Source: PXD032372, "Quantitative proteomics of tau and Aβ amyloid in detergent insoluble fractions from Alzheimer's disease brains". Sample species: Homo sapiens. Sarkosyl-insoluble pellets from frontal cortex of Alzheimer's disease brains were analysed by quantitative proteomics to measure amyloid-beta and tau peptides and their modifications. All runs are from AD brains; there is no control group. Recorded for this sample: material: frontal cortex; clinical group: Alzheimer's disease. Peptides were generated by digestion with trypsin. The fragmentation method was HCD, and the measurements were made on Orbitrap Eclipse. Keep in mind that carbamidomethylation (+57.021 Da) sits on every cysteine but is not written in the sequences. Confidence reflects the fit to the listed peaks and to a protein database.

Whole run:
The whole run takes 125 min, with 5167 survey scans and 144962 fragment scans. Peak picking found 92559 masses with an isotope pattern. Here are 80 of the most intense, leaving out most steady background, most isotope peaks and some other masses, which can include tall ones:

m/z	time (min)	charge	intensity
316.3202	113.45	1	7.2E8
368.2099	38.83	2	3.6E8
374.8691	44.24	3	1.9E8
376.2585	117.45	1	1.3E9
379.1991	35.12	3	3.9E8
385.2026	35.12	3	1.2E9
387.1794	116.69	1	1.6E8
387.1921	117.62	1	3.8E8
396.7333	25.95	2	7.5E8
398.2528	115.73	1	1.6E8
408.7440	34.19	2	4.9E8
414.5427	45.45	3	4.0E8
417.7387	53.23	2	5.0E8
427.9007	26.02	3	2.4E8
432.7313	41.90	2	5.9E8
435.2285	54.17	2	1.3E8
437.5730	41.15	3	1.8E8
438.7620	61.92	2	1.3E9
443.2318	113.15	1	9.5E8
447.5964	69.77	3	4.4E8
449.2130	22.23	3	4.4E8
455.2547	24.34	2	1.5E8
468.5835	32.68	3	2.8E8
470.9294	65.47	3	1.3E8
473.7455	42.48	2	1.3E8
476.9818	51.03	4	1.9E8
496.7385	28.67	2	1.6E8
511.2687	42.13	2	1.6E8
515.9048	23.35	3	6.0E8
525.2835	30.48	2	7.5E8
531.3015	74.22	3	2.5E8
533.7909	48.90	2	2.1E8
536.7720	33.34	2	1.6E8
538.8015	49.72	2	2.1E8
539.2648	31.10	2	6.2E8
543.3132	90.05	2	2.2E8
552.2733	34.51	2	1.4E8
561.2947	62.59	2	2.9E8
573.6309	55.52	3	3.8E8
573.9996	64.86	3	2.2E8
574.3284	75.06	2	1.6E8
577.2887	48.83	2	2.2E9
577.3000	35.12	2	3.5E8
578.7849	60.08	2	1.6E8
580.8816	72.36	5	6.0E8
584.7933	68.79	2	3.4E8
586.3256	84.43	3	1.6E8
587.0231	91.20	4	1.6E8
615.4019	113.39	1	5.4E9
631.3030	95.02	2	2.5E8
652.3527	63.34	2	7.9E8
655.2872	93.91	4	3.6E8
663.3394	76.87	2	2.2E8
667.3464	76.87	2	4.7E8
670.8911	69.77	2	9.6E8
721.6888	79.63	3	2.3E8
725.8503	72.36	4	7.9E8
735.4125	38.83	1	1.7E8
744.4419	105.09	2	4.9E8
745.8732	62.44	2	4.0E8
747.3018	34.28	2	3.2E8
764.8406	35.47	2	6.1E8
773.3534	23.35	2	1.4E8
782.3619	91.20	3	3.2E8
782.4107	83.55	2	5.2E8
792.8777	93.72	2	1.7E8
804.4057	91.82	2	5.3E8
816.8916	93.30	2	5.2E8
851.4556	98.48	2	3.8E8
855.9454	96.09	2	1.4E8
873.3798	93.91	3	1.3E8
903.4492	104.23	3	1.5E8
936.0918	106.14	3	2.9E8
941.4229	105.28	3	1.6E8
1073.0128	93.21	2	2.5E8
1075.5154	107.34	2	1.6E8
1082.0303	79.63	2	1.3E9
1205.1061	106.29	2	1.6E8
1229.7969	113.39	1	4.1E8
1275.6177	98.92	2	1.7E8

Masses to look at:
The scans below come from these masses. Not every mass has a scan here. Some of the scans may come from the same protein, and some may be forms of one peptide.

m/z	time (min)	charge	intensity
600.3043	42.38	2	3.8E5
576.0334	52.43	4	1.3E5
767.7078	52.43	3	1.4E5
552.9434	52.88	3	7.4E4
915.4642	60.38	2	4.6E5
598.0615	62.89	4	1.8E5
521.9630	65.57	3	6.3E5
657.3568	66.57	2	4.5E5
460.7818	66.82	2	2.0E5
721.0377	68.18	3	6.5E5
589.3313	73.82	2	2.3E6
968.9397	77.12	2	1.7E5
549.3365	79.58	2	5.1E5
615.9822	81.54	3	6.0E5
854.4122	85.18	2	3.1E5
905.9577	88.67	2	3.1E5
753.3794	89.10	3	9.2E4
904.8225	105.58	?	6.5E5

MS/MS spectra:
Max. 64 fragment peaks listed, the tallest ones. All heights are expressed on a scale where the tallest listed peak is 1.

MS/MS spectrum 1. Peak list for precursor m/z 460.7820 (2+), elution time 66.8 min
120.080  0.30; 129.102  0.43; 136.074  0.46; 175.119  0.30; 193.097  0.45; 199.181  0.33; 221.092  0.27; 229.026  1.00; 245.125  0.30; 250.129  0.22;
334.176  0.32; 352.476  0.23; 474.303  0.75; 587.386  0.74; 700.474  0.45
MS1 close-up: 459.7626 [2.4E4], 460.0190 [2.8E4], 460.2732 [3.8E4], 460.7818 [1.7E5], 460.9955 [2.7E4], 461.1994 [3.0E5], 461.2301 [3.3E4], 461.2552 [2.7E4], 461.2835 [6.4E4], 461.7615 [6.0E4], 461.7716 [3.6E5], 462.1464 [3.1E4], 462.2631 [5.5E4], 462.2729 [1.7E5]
Best hit: GYLIIVSR (high)
Annotated peaks:
175.119: y1
474.303: y4
587.386: y5
700.474: y6
221.092: b2
334.176: b3
245.125: y2-NH3
193.097: a2
136.074: imm(Y)

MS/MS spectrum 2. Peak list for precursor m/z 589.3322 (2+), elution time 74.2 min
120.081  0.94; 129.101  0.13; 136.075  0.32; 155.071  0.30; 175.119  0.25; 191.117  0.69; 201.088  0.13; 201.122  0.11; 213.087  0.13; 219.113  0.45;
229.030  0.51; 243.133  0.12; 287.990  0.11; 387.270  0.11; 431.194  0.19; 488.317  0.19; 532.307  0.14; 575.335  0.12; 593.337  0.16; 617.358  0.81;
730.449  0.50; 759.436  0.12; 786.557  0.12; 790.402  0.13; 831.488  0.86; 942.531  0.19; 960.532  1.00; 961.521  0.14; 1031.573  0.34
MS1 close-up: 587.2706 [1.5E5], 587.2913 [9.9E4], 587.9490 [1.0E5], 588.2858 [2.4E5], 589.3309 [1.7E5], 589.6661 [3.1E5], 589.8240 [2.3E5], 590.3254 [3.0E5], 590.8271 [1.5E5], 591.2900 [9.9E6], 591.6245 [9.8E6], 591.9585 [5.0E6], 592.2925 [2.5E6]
Best hit: FAQTIETVLR (high)
Annotated peaks:
175.119: y1
387.270: y3
488.317: y4
617.358: y5
730.449: y6
831.488: y7
219.113: b2
942.531: y8-NH3
431.194: b4-NH3
191.117: a2
201.122: TV internal
243.133: IE internal
120.081: imm(F)

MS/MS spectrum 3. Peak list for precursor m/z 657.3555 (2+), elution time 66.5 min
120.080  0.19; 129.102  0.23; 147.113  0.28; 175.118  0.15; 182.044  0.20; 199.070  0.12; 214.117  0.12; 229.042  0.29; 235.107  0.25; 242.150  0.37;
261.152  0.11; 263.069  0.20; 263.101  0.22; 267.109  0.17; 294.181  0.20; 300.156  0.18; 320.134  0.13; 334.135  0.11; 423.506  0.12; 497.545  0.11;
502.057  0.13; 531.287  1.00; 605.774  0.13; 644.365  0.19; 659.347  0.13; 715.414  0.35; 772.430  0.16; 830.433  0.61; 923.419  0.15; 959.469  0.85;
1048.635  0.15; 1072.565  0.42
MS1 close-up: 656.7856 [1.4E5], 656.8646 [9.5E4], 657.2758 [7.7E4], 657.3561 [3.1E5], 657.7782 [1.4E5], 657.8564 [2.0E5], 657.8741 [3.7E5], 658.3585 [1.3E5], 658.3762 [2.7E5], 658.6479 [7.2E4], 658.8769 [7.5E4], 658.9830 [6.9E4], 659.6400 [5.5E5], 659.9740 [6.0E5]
Best hit: GAILEDAIPSTAR (high)
Annotated peaks:
175.118: y1
531.287: y5
644.365: y6
715.414: y7
830.433: y8
959.469: y9
1072.565: y10
242.150: b3
300.156: DAI internal

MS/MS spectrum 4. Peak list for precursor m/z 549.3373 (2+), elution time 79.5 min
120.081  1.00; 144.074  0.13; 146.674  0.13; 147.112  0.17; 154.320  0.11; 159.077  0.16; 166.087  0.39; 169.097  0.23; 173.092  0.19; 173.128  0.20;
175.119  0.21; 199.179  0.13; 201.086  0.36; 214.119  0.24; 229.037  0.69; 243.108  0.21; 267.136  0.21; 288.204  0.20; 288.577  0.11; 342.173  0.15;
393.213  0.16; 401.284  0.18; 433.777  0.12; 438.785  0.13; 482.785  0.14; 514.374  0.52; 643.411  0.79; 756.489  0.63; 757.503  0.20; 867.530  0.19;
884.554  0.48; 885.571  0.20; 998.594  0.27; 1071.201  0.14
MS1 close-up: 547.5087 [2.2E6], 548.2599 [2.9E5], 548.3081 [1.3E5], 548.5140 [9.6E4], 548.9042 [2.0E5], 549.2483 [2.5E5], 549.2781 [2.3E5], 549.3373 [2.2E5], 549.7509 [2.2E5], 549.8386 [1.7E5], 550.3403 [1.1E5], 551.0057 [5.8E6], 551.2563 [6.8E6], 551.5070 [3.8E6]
Best hit: VNQLELILR (high)
Annotated peaks:
175.119: y1
288.204: y2
401.284: y3
514.374: y4
643.411: y5
756.489: y6
884.554: y7
998.594: y8
214.119: b2
342.173: b3
867.530: y7-NH3
433.777: y7-H2O²⁺
243.108: NQ internal

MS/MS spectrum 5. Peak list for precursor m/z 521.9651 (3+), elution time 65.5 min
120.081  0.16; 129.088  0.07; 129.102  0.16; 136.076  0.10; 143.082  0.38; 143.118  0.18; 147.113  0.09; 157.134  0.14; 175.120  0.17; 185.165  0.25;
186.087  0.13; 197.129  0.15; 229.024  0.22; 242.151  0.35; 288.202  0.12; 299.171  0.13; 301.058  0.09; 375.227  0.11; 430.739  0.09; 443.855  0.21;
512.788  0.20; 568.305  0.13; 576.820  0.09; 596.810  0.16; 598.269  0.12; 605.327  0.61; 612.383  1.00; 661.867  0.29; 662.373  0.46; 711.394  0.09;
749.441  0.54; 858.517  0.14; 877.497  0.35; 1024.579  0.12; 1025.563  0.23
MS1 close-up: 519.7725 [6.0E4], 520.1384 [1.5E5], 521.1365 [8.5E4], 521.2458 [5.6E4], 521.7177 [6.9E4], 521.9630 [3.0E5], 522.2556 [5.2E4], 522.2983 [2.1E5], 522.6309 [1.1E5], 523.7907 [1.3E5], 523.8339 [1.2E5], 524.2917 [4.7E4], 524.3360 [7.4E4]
Best hit: AAVLGQFQHPNILR (high)
Annotated peaks:
175.120: y1
288.202: y2
612.383: y5
749.441: y6
375.227: y6²⁺
877.497: y7
1024.579: y8
512.788: y8²⁺
576.820: y9²⁺
605.327: y10²⁺
661.867: y11²⁺
711.394: y12²⁺
143.082: b2
242.151: b3
430.739: y7-NH3²⁺
568.305: y9-NH3²⁺
596.810: y10-NH3²⁺
186.087: GQ internal
299.171: LGQ internal
120.081: imm(F)
662.373: y11²⁺ isotope

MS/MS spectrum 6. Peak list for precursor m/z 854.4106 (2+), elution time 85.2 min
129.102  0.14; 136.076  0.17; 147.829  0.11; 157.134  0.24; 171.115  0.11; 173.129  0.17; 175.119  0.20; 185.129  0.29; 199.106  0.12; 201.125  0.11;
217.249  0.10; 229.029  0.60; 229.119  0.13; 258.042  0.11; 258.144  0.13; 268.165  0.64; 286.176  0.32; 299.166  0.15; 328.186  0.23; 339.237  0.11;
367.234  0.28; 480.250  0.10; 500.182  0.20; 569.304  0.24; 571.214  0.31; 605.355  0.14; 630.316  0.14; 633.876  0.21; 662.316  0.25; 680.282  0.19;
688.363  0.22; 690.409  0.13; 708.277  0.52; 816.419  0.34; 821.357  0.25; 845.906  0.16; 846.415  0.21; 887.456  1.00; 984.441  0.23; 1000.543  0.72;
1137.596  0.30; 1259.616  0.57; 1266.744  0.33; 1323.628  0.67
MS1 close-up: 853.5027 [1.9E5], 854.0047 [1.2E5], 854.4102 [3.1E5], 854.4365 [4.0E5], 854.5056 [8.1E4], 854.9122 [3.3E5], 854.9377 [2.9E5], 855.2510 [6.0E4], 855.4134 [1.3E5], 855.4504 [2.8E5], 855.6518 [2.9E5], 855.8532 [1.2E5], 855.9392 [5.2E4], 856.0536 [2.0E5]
Best hit: CLEN(-17.03)AHLAQALEAER (medium)
Annotated peaks:
175.119: y1
688.363: y6
816.419: y7
887.456: y8
1000.543: y9
1137.596: y10
569.304: y10²⁺
500.182: b4
571.214: b5
708.277: b6
821.357: b7
680.282: a6
845.906: precursor-NH3²⁺
846.415: precursor-NH3²⁺ isotope

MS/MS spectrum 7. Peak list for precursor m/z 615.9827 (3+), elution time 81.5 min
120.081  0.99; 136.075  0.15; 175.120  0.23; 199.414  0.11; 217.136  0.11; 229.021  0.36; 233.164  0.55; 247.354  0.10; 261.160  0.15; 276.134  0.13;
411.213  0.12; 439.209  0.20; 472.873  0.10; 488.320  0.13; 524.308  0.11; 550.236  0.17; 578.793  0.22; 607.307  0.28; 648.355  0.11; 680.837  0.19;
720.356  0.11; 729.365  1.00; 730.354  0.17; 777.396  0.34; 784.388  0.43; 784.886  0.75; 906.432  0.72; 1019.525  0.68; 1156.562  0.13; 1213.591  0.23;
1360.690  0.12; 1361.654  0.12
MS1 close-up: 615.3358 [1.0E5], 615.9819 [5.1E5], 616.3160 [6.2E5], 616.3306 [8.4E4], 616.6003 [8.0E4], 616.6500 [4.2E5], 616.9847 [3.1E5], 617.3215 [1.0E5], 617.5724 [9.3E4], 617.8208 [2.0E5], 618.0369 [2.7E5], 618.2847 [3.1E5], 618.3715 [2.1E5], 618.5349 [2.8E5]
Best hit: LFQPFGHIEECTVLR (high)
Annotated peaks:
175.120: y1
488.320: y4
648.355: y5
777.396: y6
906.432: y7
1019.525: y8
1156.562: y9
578.793: y9²⁺
1213.591: y10
607.307: y10²⁺
1360.690: y11
680.837: y11²⁺
729.365: y12²⁺
261.160: b2
720.356: y12-H2O²⁺
784.388: y13-H2O²⁺
784.886: y13-NH3²⁺
233.164: a2
276.134: FQ internal
439.209: PFGH internal
120.081: imm(F)

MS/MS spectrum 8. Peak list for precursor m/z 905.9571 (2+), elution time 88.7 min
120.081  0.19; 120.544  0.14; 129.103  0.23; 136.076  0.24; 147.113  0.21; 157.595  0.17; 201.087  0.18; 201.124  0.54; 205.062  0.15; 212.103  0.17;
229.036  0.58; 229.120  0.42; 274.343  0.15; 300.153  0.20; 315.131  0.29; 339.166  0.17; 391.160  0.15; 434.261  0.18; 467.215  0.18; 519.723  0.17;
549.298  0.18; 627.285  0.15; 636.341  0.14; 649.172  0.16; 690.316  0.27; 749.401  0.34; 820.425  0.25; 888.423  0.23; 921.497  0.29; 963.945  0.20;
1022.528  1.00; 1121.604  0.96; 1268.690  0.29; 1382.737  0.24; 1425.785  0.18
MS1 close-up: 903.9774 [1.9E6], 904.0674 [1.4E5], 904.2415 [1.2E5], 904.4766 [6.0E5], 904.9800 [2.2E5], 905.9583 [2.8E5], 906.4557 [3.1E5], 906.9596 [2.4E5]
Best hit: DLAENFVTTATVDTSVK (high)
Annotated peaks:
147.113: y1
434.261: y4
549.298: y5
749.401: y7
820.425: y8
921.497: y9
1022.528: y10
1121.604: y11
1268.690: y12
1382.737: y13
229.120: b2
300.153: b3
690.316: b6
129.103: y1-H2O
201.124: a2
201.087: AE internal
315.131: AEN internal
391.160: ENF internal
120.081: imm(F)

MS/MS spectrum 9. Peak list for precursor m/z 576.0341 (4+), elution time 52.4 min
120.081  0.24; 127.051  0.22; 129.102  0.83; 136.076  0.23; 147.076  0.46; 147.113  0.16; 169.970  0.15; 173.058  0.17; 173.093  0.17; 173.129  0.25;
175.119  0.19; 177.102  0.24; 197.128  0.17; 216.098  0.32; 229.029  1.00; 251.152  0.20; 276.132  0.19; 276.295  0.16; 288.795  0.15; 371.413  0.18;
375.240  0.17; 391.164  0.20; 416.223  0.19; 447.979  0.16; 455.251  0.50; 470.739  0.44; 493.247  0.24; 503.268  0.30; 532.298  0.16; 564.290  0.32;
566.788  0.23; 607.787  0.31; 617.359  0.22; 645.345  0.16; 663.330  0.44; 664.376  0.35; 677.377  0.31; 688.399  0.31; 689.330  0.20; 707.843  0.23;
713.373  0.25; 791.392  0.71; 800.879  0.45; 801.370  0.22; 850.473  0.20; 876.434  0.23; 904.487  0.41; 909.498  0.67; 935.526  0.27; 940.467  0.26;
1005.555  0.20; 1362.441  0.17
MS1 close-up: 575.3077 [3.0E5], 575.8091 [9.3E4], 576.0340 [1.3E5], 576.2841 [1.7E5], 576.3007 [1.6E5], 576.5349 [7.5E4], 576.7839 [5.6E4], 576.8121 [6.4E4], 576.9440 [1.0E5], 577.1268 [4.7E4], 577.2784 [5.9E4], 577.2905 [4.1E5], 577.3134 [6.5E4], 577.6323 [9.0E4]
Best hit: GDSLSLKGETVNDCHAEIISR (fairly high)
Annotated peaks:
175.119: y1
375.240: y3
617.359: y5
688.399: y6
493.247: y8²⁺
607.787: y10²⁺
707.843: y12²⁺
800.879: y14²⁺
173.058: b2

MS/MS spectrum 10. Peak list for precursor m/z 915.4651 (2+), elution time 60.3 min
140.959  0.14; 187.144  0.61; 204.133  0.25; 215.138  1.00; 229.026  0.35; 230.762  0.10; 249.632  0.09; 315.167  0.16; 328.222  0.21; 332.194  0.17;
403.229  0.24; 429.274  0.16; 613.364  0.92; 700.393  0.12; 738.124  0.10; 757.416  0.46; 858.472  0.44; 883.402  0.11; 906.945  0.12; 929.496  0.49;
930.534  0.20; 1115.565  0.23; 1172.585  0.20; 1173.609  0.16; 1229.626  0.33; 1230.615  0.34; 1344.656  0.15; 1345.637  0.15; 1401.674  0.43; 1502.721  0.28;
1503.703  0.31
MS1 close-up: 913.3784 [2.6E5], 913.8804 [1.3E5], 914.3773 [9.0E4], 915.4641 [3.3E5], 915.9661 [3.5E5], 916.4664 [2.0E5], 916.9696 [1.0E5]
Best hit: TLLTGDGGGEATGSPLAQGK (high)
Annotated peaks:
204.133: y2
332.194: y3
403.229: y4
613.364: y6
700.393: y7
757.416: y8
858.472: y9
929.496: y10
1115.565: y12
1172.585: y13
1229.626: y14
1344.656: y15
1401.674: y16
1502.721: y17
215.138: b2
328.222: b3
429.274: b4
315.167: y3-NH3
883.402: b10-H2O
187.144: a2
906.945: precursor-NH3²⁺

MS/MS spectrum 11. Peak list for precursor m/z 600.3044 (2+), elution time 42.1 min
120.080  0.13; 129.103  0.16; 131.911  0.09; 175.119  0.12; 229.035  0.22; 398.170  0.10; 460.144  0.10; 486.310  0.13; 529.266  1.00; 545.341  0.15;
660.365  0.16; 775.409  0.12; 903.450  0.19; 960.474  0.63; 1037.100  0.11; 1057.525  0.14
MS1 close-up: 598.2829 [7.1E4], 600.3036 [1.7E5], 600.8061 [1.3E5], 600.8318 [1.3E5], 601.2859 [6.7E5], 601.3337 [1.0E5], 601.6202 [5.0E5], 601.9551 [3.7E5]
Best hit: AAPGGADDLSAVR (high)
Annotated peaks:
175.119: y1
545.341: y5
660.365: y6
903.450: y9
960.474: y10
1057.525: y11
529.266: y11²⁺
398.170: PGGAD internal

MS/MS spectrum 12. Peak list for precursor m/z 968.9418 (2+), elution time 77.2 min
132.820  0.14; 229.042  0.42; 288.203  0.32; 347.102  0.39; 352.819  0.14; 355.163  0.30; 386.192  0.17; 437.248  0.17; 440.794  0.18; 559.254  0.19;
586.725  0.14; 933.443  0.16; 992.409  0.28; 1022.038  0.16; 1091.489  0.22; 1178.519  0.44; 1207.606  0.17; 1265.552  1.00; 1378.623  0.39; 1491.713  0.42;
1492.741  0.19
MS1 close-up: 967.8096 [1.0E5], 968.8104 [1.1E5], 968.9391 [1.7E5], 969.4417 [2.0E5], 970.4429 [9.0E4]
Best hit: GECVLLSSVDNCAEDIR (high)
Annotated peaks:
288.203: y2
992.409: y8
1091.489: y9
1178.519: y10
1265.552: y11
1378.623: y12
1491.713: y13
347.102: b3
559.254: b5

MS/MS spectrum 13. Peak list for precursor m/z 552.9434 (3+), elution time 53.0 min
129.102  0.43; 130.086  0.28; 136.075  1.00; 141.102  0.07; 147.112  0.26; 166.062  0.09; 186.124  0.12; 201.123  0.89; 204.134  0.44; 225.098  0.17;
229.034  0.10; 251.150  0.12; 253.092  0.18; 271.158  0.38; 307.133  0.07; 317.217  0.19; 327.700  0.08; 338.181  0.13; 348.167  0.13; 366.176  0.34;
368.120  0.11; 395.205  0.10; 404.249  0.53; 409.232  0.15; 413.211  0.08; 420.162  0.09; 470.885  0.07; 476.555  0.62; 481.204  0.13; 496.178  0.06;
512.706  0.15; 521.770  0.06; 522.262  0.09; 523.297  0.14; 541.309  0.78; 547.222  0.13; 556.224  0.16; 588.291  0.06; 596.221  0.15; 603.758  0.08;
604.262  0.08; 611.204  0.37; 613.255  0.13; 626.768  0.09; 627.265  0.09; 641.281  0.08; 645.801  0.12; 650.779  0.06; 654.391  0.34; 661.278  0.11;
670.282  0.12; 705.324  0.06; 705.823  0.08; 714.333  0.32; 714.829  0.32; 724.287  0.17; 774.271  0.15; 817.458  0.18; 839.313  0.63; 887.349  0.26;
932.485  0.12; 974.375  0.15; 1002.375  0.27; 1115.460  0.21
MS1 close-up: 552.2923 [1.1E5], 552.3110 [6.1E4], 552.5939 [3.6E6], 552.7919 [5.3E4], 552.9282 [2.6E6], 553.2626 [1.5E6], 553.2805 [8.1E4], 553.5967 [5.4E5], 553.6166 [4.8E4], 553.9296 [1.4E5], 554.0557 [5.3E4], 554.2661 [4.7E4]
Best hit: DQDDHIDWLLEKK at M+2 (low)
Annotated peaks:
147.112: y1
404.249: y3
611.204: b5
724.287: b6
839.313: b7
420.162: b7²⁺
129.102: y1-H2O
130.086: y1-NH3

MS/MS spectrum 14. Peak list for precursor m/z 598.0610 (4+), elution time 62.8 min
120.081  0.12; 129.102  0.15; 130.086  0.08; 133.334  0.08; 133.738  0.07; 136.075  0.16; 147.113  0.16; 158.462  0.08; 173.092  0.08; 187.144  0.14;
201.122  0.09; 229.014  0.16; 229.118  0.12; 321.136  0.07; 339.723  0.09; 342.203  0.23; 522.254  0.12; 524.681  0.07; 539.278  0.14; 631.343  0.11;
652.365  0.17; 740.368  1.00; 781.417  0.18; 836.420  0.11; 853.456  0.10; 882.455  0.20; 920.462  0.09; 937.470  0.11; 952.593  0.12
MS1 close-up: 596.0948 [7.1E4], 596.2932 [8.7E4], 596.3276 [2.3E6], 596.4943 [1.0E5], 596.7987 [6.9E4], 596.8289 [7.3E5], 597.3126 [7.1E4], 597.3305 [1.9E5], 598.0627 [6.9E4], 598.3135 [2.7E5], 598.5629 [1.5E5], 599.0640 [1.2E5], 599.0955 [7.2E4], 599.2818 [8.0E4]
Best hit: TQQHLEVTKVDVETELQTYK (fairly high)
Annotated peaks:
147.113: y1
539.278: y4
652.365: y5
781.417: y6
882.455: y7
836.420: b7
937.470: b8
129.102: y1-H2O
130.086: y1-NH3
522.254: y4-NH3
920.462: b8-NH3
631.343: b11-H2O²⁺
342.203: LEV internal
136.075: imm(Y)

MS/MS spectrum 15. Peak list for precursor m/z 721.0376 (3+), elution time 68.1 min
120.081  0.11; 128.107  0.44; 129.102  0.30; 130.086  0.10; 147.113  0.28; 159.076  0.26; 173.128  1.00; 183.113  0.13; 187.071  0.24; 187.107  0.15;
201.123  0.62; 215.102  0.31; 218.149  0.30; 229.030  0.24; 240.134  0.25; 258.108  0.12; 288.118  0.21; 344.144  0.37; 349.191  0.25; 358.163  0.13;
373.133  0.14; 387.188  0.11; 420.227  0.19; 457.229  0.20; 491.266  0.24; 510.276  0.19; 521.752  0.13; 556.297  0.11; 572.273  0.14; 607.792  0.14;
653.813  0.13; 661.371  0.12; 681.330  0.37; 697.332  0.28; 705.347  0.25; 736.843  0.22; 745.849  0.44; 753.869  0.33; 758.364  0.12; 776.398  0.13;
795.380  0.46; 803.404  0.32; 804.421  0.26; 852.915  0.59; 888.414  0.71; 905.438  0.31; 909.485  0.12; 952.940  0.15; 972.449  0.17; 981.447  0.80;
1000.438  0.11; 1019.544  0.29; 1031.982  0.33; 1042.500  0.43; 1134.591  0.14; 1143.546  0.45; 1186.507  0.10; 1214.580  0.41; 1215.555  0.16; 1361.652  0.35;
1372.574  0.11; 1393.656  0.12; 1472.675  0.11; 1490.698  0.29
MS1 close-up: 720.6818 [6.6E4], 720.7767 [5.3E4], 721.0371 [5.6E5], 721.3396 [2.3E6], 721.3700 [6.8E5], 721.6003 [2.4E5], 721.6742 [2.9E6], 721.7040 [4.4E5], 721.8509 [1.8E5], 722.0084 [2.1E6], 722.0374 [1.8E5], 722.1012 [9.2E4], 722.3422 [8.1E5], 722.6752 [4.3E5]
Best hit: VDEIVVLSGDNSKVTSEVNR at M+1 (medium)
Annotated peaks:
705.347: y6
804.421: y7
1019.544: y9
510.276: y9²⁺
215.102: b2
344.144: b3
457.229: b4
556.297: b5
187.107: a2
Looks chimeric with: VTGEADVEFATHEDAVAAMAK, charge 3, m/z 721.34; its peaks: y1 147.113, b2 201.123, y2 218.149, y3 349.191, b4 387.188, y4 420.227, y5 491.266, y7 661.371, y8 776.398, y9 905.438, y10 1042.500, y11 1143.546, y12 1214.580, y13 1361.652, y14 1490.698

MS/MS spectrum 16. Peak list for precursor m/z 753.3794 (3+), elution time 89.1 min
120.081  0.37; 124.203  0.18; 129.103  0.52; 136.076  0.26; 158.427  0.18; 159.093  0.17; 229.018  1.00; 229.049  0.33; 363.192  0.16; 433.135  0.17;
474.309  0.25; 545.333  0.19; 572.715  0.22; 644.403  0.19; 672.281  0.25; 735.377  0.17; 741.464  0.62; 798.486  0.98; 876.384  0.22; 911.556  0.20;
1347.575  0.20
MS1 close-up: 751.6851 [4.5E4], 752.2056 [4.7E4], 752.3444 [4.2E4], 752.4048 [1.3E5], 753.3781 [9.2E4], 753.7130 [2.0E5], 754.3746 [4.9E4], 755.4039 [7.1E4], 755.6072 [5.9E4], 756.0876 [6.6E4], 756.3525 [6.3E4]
Best hit: EHQNYFGIDENLGPVAVSIR (fairly high)
Annotated peaks:
474.309: y4
545.333: y5
644.403: y6
741.464: y7
798.486: y8
911.556: y9
672.281: b5
1347.575: b11
120.081: imm(F)
136.076: imm(Y)

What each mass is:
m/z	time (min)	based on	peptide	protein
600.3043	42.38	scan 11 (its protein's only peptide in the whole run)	AAPGGADDLSAVR	FHIP1B (rests on one peptide)
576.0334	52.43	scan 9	GDSLSLKGETVNDCHAEIISR	ADAR
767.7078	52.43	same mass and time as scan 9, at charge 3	GDSLSLKGETVNDCHAEIISR	ADAR
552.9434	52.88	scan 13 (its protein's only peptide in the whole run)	DQDDHIDWLLEKK at M+2 (only a guess)	VPS41, if the peptide is right (rests on one peptide)
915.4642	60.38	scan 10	TLLTGDGGGEATGSPLAQGK	MPRIP
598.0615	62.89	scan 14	TQQHLEVTKVDVETELQTYK	RUFY2
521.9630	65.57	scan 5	AAVLGQFQHPNILR	EPHB6
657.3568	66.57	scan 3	GAILEDAIPSTAR	SIPA1L2
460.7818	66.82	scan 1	GYLIIVSR	VPS11
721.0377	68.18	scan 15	VDEIVVLSGDNSKVTSEVNR at M+1 (uncertain)	FLOT2, if the peptide is right
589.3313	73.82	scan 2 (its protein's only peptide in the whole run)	FAQTIETVLR	ATG2A (rests on one peptide)
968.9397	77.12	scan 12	GECVLLSSVDNCAEDIR	SIPA1L2
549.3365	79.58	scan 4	VNQLELILR	SIPA1L2
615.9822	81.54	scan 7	LFQPFGHIEECTVLR	CELF6
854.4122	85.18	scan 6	CLEN(-17.03)AHLAQALEAER (uncertain)	MPRIP, if the peptide is right
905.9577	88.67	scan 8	DLAENFVTTATVDTSVK	SIPA1L2
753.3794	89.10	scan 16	EHQNYFGIDENLGPVAVSIR	SIPA1L2
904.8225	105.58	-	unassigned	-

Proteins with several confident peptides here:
- Scans 3, 4, 8, 12 and 16: 5 peptides of Signal-induced proliferation-associated 1-like protein 2 (SIPA1L2, Q9P2F8). These scans cover residues 495-514, 545-557, 811-827, 917-933 and 1658-1666 of its 1722 residues.